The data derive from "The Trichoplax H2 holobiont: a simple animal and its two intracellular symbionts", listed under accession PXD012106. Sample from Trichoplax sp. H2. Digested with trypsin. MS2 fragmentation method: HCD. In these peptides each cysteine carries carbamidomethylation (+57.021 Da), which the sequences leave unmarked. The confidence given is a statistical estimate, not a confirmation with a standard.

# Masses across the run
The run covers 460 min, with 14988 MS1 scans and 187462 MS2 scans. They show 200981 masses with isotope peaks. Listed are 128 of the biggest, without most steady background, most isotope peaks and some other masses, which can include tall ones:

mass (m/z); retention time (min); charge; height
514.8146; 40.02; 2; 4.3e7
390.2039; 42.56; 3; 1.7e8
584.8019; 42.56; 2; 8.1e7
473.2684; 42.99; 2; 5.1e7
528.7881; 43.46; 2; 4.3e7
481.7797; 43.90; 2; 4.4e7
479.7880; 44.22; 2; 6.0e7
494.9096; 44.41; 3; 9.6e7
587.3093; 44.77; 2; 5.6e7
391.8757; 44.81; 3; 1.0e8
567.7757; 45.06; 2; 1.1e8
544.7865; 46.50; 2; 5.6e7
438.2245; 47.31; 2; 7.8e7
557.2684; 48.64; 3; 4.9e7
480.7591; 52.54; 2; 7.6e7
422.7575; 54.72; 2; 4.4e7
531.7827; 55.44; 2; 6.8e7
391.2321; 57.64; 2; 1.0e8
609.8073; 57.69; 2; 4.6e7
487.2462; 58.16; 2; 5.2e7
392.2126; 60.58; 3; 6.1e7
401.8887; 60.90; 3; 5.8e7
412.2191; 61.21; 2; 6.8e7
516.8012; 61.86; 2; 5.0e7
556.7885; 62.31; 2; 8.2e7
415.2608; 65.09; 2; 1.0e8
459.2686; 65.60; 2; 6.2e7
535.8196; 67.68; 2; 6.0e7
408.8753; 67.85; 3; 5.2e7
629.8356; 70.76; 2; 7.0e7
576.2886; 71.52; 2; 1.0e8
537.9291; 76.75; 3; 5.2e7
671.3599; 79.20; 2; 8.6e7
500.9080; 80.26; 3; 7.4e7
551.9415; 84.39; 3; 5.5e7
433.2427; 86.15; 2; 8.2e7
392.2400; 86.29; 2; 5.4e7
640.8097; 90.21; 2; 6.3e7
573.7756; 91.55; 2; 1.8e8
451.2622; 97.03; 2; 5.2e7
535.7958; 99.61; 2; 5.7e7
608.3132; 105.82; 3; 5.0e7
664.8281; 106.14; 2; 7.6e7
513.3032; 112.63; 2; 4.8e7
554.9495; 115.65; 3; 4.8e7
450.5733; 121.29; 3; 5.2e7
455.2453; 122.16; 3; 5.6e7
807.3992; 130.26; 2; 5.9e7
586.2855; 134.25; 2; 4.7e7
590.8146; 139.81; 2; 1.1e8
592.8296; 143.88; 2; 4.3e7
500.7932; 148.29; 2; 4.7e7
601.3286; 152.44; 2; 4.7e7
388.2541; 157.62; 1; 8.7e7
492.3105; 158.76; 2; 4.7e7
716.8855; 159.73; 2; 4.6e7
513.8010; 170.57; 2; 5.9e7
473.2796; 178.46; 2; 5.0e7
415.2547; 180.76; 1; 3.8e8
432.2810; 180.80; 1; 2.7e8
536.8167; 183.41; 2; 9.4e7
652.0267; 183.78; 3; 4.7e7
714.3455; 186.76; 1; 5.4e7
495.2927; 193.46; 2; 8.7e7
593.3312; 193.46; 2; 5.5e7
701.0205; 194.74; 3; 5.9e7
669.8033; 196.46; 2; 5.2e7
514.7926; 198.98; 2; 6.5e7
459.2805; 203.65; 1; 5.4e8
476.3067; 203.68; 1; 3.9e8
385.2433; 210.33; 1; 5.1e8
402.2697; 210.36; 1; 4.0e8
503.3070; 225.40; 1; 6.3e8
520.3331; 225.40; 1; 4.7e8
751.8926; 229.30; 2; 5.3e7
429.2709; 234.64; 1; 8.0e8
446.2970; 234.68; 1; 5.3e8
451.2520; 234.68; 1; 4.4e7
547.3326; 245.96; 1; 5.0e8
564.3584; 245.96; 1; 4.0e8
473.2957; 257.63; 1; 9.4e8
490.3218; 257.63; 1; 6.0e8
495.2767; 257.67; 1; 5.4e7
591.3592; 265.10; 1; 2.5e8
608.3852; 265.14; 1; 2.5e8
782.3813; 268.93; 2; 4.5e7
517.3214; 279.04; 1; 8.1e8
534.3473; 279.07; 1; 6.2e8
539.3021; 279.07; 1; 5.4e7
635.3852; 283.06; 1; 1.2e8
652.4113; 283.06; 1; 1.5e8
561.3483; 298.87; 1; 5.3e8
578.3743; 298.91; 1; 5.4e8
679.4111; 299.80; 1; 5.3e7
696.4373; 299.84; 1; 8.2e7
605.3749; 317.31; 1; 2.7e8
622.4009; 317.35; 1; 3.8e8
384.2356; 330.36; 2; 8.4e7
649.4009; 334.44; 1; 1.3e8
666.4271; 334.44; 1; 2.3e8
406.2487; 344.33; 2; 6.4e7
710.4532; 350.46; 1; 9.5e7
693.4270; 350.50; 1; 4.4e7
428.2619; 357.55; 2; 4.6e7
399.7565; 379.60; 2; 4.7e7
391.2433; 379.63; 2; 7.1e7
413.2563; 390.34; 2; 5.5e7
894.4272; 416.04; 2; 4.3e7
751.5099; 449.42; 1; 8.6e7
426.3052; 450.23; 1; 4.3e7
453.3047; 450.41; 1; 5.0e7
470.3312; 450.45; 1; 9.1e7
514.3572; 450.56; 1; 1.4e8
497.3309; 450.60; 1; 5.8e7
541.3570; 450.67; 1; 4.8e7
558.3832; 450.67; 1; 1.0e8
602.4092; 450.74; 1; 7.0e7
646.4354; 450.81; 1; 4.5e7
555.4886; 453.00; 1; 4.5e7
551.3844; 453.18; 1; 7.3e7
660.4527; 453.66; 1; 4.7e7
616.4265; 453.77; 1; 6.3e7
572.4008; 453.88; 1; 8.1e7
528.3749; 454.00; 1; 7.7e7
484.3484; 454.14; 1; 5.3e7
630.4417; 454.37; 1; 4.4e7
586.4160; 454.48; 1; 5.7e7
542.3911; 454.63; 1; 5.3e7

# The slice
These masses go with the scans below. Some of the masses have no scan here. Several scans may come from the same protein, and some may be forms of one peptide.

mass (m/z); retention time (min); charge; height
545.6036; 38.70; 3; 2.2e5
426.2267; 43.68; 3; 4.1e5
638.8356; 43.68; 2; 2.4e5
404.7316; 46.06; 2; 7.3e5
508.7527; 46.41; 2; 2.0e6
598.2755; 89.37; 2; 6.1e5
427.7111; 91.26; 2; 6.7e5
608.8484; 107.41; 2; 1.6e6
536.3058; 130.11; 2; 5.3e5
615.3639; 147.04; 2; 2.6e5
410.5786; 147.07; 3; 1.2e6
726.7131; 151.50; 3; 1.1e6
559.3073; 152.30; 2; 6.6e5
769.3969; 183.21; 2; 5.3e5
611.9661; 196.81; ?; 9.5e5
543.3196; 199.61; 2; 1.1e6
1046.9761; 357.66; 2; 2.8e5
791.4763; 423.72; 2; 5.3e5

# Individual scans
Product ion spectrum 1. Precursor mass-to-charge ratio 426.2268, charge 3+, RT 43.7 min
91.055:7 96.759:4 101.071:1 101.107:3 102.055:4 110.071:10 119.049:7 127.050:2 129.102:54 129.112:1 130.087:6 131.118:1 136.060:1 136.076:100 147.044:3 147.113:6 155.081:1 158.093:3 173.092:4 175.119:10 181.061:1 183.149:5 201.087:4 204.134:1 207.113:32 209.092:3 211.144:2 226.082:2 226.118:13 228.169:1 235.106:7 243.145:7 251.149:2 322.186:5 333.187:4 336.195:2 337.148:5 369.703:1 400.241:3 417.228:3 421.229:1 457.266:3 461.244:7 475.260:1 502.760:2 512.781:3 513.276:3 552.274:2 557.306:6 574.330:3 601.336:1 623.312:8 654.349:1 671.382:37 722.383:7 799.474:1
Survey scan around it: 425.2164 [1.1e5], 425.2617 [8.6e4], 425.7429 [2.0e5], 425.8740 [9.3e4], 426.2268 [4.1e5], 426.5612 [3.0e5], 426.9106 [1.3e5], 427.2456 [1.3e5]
Fragment assignments:
175.12	y1 +R
333.19	y3 +SA
461.24	y4 +Q
574.33	y5 +L
671.38	y6 +P
336.20	y6 2+
799.47	y7 +K
400.24	y7 2+
457.27	y8 2+ +N
557.31	y10 2+ +AE
235.11	b2 +YA
158.09	y1-NH3
654.35	y6-NH3
512.78	y9-H2O 2+
513.28	y9-NH3 2+
207.11	a2
173.09	internal-AE-CO
183.15	internal-PL-CO
201.09	internal-AE
211.14	internal-PL
243.15	internal-NK
101.07	imm(Q)
101.11	imm(K)
102.06	imm(E)
129.11	imm(R)
136.08	imm(Y)
Sequence: YAENKPLQSAR (0.99)
From: Adenosylhomocysteinase (TRIADDRAFT_24527, B3RUN3, Trichoplax adhaerens)

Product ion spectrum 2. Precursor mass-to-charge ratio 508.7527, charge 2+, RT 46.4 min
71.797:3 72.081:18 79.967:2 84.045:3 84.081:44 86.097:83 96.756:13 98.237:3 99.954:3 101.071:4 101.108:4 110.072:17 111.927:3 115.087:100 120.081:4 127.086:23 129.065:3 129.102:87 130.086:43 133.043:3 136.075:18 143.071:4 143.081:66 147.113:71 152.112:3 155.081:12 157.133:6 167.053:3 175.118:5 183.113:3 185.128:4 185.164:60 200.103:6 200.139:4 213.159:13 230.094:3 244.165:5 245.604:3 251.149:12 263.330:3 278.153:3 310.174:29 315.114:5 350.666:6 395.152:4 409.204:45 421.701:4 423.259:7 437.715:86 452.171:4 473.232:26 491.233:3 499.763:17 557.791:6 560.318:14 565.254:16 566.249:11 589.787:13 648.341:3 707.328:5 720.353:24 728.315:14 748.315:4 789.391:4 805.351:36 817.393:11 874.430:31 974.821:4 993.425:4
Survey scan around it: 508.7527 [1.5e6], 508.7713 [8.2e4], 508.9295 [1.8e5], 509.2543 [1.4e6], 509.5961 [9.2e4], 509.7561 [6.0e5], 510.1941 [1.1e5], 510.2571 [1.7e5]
Fragment assignments:
147.11	y1 +K
310.17	y2 +Y
423.26	y3 +L
560.32	y4 +H
720.35	y5 +C
817.39	y6 +P
409.20	y6 2+
874.43	y7 +G
437.72	y7 2+
473.23	y8 2+ +A
143.08	b2 +AA
200.10	b3 +G
707.33	b7
129.10	y1-H2O
130.09	y1-NH3
115.09	a2
101.07	internal-AG-CO
127.09	internal-GP-CO
129.07	internal-AG
155.08	internal-GP
251.15	internal-HL
315.11	internal-GPC
395.15	internal-PCH
452.17	internal-GPCH
84.08	imm(K-NH3)
86.10	imm(L/I)
101.11	imm(K)
110.07	imm(H)
133.04	imm(C(cam))
136.08	imm(Y)
Sequence: AAGPCHLYK (0.99)
From: MARVEL domain-containing protein (TRIADDRAFT_52445, B3RIL2, Trichoplax adhaerens)

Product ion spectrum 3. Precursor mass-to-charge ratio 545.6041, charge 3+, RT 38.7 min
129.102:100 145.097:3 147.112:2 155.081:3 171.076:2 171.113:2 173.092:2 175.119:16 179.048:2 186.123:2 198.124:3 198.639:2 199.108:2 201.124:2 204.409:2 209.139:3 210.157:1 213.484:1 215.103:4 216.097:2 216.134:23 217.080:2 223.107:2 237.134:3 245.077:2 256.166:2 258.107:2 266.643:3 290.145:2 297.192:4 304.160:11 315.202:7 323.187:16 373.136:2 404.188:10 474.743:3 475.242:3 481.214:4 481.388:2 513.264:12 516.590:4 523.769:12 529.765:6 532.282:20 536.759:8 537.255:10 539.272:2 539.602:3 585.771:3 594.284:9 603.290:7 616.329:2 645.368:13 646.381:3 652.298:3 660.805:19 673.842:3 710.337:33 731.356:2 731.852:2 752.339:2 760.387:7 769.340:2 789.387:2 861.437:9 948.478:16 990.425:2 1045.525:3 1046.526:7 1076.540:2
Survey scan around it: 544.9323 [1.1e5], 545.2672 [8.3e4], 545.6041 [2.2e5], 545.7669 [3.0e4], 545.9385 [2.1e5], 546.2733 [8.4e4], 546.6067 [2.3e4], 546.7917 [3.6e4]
Fragment assignments: nothing assigned
Sequence: no confident match

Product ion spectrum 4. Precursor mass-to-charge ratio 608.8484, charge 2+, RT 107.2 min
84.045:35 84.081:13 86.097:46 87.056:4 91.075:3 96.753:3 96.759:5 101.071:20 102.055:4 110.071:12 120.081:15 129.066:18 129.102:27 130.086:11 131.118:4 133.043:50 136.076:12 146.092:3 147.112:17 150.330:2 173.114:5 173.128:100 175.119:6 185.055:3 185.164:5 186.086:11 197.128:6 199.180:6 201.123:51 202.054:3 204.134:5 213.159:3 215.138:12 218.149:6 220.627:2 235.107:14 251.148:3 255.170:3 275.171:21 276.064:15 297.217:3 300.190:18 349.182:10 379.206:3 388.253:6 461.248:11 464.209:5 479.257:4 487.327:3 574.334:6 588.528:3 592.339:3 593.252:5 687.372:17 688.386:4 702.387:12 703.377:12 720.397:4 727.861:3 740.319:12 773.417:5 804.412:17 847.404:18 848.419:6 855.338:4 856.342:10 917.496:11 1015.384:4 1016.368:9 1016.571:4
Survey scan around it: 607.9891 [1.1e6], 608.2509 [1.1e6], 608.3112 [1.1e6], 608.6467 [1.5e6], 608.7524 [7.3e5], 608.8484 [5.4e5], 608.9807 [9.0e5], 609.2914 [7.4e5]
Fragment assignments:
147.11	y1 +K
204.13	y2 +G
703.38	y8
804.41	y9 +T
917.50	y10 +I
1016.57	y11 +V
201.12	b2 +TV
300.19	b3 +V
129.10	y1-H2O
130.09	y1-NH3
173.13	a2
84.08	imm(K-NH3)
86.10	imm(L/I)
87.06	imm(N)
Sequence: TVVITGGNTGIGK (0.99)
From: Retinol dehydrogenase 13 (TRIADDRAFT_19714, B3RKN6, Trichoplax adhaerens)
Likely also present: SLCDFEDSSR/2 at m/z 608.25, with y1 175.12, y3 349.18, y4 464.21, y5 593.25, y6 740.32

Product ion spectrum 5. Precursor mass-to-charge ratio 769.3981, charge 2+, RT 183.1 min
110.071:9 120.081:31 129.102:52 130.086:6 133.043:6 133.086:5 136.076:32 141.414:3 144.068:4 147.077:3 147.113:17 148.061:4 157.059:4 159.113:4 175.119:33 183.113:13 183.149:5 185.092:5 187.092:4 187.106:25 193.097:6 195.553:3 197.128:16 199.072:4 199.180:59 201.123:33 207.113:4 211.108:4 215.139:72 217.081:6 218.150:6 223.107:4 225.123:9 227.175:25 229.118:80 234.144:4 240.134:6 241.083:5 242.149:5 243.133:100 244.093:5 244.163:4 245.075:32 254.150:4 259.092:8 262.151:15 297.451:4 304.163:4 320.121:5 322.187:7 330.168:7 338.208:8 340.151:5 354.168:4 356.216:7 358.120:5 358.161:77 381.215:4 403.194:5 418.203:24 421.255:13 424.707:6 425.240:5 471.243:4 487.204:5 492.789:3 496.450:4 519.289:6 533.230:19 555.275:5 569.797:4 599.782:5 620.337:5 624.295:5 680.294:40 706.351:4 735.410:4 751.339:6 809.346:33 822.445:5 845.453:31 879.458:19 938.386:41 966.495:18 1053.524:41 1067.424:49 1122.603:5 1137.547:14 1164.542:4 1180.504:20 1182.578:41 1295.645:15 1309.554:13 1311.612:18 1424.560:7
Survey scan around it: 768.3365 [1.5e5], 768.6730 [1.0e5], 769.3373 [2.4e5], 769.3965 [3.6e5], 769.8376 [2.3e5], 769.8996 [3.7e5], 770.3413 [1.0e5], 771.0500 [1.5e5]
Fragment assignments:
175.12	y1 +R
322.19	y2 +F
421.26	y3 +V
735.41	y6 +SNI
822.45	y7 +S
879.46	y8 +G
966.50	y9 +S
1053.52	y10 +S
1182.58	y11 +E
1295.65	y12 +I
243.13	b2 +EI
356.22	b3 +I
225.12	b2-H2O
338.21	b3-H2O
215.14	a2
330.17	internal-IES
120.08	imm(F)
Sequence: EIIESSGSSNIVFR (0.99)
From: Retinol dehydrogenase 13 (TRIADDRAFT_19714, B3RKN6, Trichoplax adhaerens)

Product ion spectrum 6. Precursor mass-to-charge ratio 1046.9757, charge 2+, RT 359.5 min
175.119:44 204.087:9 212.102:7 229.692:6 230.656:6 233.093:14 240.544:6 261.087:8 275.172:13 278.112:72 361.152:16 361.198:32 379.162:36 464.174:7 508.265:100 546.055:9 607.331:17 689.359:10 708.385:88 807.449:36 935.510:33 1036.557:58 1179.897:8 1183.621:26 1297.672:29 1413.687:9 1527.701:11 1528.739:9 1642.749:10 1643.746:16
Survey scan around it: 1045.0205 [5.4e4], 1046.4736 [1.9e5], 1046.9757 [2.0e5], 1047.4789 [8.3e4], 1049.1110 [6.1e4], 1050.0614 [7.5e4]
Fragment assignments: nothing assigned
Sequence: none found

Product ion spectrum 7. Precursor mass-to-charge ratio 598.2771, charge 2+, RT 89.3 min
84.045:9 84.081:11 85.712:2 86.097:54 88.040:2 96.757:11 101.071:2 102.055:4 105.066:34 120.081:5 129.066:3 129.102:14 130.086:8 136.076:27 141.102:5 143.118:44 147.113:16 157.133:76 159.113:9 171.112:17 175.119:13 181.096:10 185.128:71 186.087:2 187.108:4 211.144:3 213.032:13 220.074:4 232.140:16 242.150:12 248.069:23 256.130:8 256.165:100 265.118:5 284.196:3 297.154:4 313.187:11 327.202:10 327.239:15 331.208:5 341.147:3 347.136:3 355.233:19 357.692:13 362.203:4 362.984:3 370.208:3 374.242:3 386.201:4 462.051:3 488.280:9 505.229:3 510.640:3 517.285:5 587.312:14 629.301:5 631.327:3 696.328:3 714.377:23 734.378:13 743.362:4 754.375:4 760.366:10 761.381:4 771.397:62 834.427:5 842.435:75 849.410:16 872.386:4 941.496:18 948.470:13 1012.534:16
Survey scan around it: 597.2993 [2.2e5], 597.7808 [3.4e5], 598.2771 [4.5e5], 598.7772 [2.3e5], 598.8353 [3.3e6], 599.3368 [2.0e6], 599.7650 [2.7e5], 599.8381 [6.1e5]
Fragment assignments:
147.11	y1 +K
362.20	y4 +AGS
587.31	y6 +PQ
734.38	y7 +F
849.41	y8 +D
948.47	y9 +V
248.07	b2 +SC
347.14	b3 +V
129.10	y1-H2O
130.09	y1-NH3
220.07	a2
84.05	imm(Q-NH3)
84.08	imm(K-NH3)
88.04	imm(D)
101.07	imm(Q)
120.08	imm(F)
Sequence: SCVDFPQAGSK (0.90)
From: Uncharacterized protein (TRIADDRAFT_53953, B3RMH2, Trichoplax adhaerens)
Likely also present: AIAVAGPENQVK/2 at m/z 598.84, with b2 185.13, b3 256.17, b4 355.23, y3 374.24, y4 488.28, y6 714.38, y7 771.40, y8 842.44, y9 941.50, y10 1012.53

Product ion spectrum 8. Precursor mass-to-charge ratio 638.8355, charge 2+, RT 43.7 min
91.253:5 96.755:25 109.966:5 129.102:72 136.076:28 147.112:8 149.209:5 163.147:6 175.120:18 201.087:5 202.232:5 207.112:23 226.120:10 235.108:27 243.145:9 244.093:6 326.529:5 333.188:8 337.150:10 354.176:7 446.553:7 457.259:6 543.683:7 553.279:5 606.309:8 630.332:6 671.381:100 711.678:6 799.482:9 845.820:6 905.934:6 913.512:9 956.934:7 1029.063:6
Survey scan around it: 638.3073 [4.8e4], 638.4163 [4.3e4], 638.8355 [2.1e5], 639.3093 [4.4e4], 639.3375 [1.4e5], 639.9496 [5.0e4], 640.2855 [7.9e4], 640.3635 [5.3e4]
The same neutral mass as scan 1, at another charge and at about the same time. Recurring here: that scan's b2, y1, y3, y6, y7 and y8 2+.
Fragment assignments:
175.12	y1 +R
333.19	y3 +SA
671.38	y6 +PLQ
799.48	y7 +K
913.51	y8 +N
457.26	y8 2+
235.11	b2 +YA
207.11	a2
630.33	precursor-NH3 2+
201.09	internal-AE
243.15	internal-NK
244.09	internal-EN
136.08	imm(Y)
Sequence: YAENKPLQSAR (0.99)
From: Adenosylhomocysteinase (TRIADDRAFT_24527, B3RUN3, Trichoplax adhaerens)

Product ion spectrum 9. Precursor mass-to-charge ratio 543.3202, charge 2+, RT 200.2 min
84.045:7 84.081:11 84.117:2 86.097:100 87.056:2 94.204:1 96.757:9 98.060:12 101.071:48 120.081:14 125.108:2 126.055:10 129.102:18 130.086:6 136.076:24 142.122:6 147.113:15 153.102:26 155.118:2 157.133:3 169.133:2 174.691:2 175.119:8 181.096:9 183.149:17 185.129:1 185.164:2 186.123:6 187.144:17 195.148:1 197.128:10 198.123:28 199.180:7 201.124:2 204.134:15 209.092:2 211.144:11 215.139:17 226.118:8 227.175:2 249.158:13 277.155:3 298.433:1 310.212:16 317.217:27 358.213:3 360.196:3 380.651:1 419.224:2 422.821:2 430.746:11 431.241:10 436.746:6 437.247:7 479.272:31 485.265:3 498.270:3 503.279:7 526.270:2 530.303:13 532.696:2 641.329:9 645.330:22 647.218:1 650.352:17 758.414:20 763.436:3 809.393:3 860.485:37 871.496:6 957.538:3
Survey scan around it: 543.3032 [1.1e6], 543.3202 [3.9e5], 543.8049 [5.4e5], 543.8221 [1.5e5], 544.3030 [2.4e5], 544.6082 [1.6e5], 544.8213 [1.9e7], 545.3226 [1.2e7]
Fragment assignments:
175.12	y1 +R
360.20	y3 +AN
530.30	y5 +VA
645.33	y6 +D
758.41	y7 +L
871.50	y8 +I
215.14	b2 +LT
197.13	b2-H2O
310.21	b3-H2O
187.14	a2
86.10	imm(L/I)
87.06	imm(N)
Sequence: LTILDVAANR (0.99)
From: Protein phosphatase 1 regulatory subunit 7 (TRIADDRAFT_26327, B3S044, Trichoplax adhaerens)

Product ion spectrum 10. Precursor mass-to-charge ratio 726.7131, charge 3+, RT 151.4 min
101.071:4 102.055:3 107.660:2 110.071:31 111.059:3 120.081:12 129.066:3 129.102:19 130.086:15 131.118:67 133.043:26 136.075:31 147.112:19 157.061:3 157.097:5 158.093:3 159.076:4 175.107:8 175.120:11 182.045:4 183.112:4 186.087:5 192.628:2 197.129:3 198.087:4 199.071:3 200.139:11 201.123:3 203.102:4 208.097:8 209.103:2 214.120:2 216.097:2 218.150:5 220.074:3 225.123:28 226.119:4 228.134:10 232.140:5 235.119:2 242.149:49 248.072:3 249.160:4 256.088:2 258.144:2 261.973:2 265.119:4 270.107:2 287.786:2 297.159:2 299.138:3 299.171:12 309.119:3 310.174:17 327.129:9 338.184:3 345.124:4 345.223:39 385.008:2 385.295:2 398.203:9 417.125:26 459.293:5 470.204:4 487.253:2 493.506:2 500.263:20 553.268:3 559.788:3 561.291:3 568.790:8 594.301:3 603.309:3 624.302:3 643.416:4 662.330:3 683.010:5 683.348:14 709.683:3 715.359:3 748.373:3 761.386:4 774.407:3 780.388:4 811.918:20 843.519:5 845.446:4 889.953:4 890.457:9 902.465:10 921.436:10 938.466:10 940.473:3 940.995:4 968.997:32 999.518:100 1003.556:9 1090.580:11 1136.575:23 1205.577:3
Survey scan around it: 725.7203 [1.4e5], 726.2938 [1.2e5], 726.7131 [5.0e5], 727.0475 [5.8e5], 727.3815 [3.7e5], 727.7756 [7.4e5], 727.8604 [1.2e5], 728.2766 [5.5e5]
Fragment assignments:
175.12	y1 +R
232.14	y2 +G
345.22	y3 +L
561.29	y5 +TD
774.41	y7 +VN
845.45	y8 +A
902.47	y9 +G
999.52	y10 +P
500.26	y10 2+
1136.58	y11 +H
568.79	y11 2+
761.39	y15 2+
811.92	y16 2+ +T
889.95	y18 2+ +GV
940.47	y19 2+ +T
969.00	y20 2+ +G
242.15	b2 +LQ
299.17	b3 +G
158.09	y1-NH3
559.79	y11-H2O 2+
225.12	b2-NH3
129.07	internal-GA
129.10	internal-GV-CO
157.10	internal-GV
159.08	internal-GT
183.11	internal-VT-H2O
186.09	internal-QG
198.09	internal-NT-H2O
201.12	internal-VT
214.12	internal-VN
216.10	internal-NT
226.12	internal-PGA
228.13	internal-GAV
235.12	internal-HP
258.14	internal-TGV
101.07	imm(Q)
110.07	imm(H)
Sequence: LQGTGVTANSLHPGAVNTDLGR (0.99)
From: Retinol dehydrogenase 13 (TRIADDRAFT_19714, B3RKN6, Trichoplax adhaerens)

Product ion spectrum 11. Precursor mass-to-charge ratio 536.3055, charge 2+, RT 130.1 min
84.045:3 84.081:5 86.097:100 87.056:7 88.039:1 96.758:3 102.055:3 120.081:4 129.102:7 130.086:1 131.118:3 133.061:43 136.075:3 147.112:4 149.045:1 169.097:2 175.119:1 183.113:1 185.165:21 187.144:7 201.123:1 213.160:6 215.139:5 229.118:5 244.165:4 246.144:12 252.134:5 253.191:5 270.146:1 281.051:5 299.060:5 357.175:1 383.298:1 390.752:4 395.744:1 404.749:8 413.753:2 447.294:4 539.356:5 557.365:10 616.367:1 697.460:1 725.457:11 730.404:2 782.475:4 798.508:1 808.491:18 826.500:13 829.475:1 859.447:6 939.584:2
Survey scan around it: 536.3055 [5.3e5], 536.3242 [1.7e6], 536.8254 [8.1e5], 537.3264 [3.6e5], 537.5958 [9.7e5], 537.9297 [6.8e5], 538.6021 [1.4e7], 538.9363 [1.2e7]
Fragment assignments:
147.11	y1 +K
616.37	y5
730.40	y6 +N
859.45	y7 +E
213.16	b2 +VI
129.10	y1-H2O
130.09	y1-NH3
185.17	a2
357.18	internal-IEN
84.05	imm(E-H2O)
84.08	imm(K-NH3)
86.10	imm(L/I)
87.06	imm(N)
102.06	imm(E)
Sequence: VIENLENLK (0.98)
From: Protein phosphatase 1 regulatory subunit 7 (TRIADDRAFT_26327, B3S044, Trichoplax adhaerens)

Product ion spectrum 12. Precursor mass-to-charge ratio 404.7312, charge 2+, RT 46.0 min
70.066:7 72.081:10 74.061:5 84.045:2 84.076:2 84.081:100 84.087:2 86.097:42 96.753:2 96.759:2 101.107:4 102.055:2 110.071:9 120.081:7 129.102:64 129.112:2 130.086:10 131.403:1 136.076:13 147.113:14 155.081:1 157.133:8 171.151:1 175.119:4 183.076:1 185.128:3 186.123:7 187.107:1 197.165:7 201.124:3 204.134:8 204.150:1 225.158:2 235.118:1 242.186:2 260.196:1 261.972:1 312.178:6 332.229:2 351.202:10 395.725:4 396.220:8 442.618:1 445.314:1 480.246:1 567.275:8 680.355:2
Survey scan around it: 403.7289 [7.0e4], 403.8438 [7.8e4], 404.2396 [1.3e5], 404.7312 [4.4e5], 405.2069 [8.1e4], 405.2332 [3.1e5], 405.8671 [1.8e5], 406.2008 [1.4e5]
Fragment assignments:
147.11	y1 +K
204.13	y2 +G
351.20	y3 +F
480.25	y4 +E
567.28	y5 +S
680.36	y6 +L
242.19	b2 +KL
129.10	y1-H2O
130.09	y1-NH3
186.12	y2-H2O
187.11	y2-NH3
225.16	b2-NH3
101.11	a1
395.73	precursor-H2O 2+
396.22	precursor-NH3 2+
84.05	imm(E-H2O)
84.08	imm(K-NH3)
86.10	imm(L/I)
102.06	imm(E)
120.08	imm(F)
Sequence: KLSEFGK (0.99)
From: MARVEL domain-containing protein (TRIADDRAFT_52445, B3RIL2, Trichoplax adhaerens)

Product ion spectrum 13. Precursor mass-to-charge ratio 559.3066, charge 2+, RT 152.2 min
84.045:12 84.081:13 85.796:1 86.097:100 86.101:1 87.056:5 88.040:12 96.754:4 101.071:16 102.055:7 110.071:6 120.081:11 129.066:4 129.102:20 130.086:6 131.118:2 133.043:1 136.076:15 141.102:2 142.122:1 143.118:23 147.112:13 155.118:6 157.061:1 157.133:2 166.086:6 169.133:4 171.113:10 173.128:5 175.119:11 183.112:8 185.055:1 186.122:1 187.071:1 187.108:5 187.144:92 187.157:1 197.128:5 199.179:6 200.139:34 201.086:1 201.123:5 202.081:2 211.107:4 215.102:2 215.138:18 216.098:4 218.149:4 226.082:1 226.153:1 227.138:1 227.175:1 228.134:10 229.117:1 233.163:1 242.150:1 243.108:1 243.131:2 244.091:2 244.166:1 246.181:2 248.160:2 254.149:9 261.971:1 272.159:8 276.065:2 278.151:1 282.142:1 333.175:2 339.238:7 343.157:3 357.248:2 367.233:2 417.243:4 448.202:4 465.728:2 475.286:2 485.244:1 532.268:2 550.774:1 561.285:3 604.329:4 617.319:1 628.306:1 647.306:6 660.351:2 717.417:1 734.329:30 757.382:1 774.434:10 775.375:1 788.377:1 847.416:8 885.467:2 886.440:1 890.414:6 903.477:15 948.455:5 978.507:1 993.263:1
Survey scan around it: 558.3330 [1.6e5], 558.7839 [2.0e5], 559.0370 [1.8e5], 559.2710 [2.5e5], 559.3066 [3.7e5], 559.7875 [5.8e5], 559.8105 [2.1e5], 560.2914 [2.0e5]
Fragment assignments:
147.11	y1 +K
248.16	y2 +T
475.29	y4 +NL
604.33	y5 +E
717.42	y6 +L
774.43	y7 +G
903.48	y8 +E
215.14	b2 +TI
129.10	y1-H2O
130.09	y1-NH3
885.47	y8-H2O
197.13	b2-H2O
187.14	a2
84.05	imm(E-H2O)
84.08	imm(K-NH3)
86.10	imm(L/I)
87.06	imm(N)
102.06	imm(E)
Sequence: TIEGLENLTK (0.99)
From: Protein phosphatase 1 regulatory subunit 7 (TRIADDRAFT_26327, B3S044, Trichoplax adhaerens)
Likely also present: GLTLSDDLER/2 at m/z 559.79, with b2 171.11, y1 175.12, b3 272.16, y3 417.24, y4 532.27, y6 734.33, y7 847.42, y8 948.46

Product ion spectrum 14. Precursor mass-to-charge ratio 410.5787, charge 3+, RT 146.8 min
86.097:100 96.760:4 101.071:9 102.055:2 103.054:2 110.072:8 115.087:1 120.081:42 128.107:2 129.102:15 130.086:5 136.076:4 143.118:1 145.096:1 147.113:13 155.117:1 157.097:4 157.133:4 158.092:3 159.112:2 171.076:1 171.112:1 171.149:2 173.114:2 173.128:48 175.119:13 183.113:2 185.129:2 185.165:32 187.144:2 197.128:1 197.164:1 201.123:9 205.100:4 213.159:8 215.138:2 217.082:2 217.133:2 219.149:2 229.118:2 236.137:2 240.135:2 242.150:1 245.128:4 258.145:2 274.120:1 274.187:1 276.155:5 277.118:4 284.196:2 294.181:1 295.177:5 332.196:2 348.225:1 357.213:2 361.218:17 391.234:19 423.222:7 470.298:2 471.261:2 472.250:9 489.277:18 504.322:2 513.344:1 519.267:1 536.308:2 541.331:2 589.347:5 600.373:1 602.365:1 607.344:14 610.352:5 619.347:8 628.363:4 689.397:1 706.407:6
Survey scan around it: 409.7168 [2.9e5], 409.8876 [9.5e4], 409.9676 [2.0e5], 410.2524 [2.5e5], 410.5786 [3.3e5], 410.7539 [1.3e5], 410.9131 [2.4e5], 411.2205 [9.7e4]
Fragment assignments:
175.12	y1 +R
274.19	y2 +V
361.22	y3 +S
489.28	y4 +Q
602.37	y5 +L
689.40	y6 +S
357.21	b3 +KLD
470.30	b4 +L
541.33	b5 +A
628.36	b6 +S
158.09	y1-NH3
471.26	y4-H2O
472.25	y4-NH3
236.14	y4-H2O 2+
610.35	b6-H2O
600.37	a6
86.10	imm(L/I)
101.07	imm(Q)
Sequence: KLDLASLQSVR (0.99)
From: Retinol dehydrogenase 13 (TRIADDRAFT_19714, B3RKN6, Trichoplax adhaerens)

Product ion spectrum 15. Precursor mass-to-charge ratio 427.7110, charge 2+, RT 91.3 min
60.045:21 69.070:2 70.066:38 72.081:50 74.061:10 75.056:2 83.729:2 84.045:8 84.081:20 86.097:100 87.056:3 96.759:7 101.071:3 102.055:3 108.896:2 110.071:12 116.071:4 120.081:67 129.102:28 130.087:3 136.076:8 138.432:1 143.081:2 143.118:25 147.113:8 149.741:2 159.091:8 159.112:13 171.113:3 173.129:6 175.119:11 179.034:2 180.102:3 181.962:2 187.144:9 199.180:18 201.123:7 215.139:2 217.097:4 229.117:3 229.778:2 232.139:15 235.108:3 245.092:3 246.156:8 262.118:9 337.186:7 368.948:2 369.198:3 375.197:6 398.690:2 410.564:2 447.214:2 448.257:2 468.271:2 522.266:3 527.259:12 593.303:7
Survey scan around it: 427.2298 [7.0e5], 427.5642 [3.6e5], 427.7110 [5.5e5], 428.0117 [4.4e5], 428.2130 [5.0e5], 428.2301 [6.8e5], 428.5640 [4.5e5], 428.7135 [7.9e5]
Fragment assignments:
175.12	y1 +R
246.16	y2 +A
375.20	y3 +E
522.27	y4 +F
593.30	y5 +A
262.12	b2 +FN
245.09	b2-NH3
84.05	imm(E-H2O)
87.06	imm(N)
102.06	imm(E)
120.08	imm(F)
Sequence: FNAFEAR (0.98)
From: Uncharacterized protein (TRIADDRAFT_60356, B3S7Z9, Trichoplax adhaerens)

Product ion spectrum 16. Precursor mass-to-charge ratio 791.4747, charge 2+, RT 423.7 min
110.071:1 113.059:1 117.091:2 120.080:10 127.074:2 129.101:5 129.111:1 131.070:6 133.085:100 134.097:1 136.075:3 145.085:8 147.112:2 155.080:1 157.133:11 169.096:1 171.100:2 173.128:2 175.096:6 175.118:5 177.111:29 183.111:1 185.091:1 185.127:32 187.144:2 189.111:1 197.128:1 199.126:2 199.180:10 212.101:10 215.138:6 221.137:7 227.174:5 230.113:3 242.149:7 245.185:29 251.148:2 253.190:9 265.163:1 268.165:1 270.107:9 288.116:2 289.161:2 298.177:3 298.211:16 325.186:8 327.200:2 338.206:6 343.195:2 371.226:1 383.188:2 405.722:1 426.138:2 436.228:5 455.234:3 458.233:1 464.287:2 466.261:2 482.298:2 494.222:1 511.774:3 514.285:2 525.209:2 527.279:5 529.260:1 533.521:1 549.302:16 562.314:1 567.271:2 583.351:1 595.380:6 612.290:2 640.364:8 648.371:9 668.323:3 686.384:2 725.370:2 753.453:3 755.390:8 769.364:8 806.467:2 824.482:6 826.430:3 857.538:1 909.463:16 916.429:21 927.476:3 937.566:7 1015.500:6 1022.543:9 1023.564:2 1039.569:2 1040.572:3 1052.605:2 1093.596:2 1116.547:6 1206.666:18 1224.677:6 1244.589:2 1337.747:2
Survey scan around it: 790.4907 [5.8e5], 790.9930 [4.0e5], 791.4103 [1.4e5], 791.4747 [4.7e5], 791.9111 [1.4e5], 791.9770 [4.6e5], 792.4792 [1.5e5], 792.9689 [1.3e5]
Fragment assignments:
245.19	y2 +II
185.13	b2 +LA
298.21	b3 +L
482.30	b5 +PS
595.38	b6 +L
824.48	b8 +TQ
937.57	b9 +I
1224.68	b12 +DAT
227.17	y2-H2O
464.29	b5-H2O
806.47	b8-H2O
1206.67	b12-H2O
157.13	a2
270.11	internal-DAT-H2O
288.12	internal-DAT
298.18	internal-LPS
325.19	internal-LTQ-H2O
343.20	internal-LTQ
527.28	internal-PSLTQ
640.36	internal-PSLTQI
Sequence: LALPSLTQIDATLII (0.99)
From: Protein phosphatase 1 regulatory subunit 7 (TRIADDRAFT_26327, B3S044, Trichoplax adhaerens)

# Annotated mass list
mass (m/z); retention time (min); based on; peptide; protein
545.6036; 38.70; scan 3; no label; -
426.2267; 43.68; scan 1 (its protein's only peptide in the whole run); YAENKPLQSAR; Adenosylhomocysteinase (B3RUN3) (rests on one peptide)
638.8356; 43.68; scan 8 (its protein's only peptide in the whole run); YAENKPLQSAR; Adenosylhomocysteinase (B3RUN3) (rests on one peptide)
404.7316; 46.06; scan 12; KLSEFGK; MARVEL domain-containing protein (B3RIL2)
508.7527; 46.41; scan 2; AAGPCHLYK; MARVEL domain-containing protein (B3RIL2)
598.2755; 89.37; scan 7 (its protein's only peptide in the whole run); SCVDFPQAGSK; Uncharacterized protein (B3RMH2) (rests on one peptide)
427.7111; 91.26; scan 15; FNAFEAR; Uncharacterized protein (B3S7Z9)
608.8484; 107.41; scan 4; TVVITGGNTGIGK; Retinol dehydrogenase 13 (B3RKN6)
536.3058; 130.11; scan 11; VIENLENLK; Protein phosphatase 1 regulatory subunit 7 (B3S044)
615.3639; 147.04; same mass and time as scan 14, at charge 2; KLDLASLQSVR; Retinol dehydrogenase 13 (B3RKN6)
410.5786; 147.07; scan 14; KLDLASLQSVR; Retinol dehydrogenase 13 (B3RKN6)
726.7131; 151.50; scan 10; LQGTGVTANSLHPGAVNTDLGR; Retinol dehydrogenase 13 (B3RKN6)
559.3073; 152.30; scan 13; TIEGLENLTK; Protein phosphatase 1 regulatory subunit 7 (B3S044)
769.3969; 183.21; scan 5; EIIESSGSSNIVFR; Retinol dehydrogenase 13 (B3RKN6)
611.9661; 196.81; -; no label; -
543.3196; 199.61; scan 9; LTILDVAANR; Protein phosphatase 1 regulatory subunit 7 (B3S044)
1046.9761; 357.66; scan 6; no label; -
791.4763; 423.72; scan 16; LALPSLTQIDATLII; Protein phosphatase 1 regulatory subunit 7 (B3S044)

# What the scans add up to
- Scans 2 and 12: 2 peptides of MARVEL domain-containing protein (TRIADDRAFT_52445, B3RIL2, Trichoplax adhaerens). These scans cover residues 192-200 and 205-211 of its 274 residues.
- Scans 4, 5, 10 and 14: 4 peptides of Retinol dehydrogenase 13 (TRIADDRAFT_19714, B3RKN6, Trichoplax adhaerens). These scans cover residues 40-52, 81-105 and 217-238 of its 322 residues.
- Scans 9, 11, 13 and 16: 4 peptides of Protein phosphatase 1 regulatory subunit 7 (TRIADDRAFT_26327, B3S044, Trichoplax adhaerens). These scans cover residues 98-106, 186-205 and 265-279 of its 279 residues.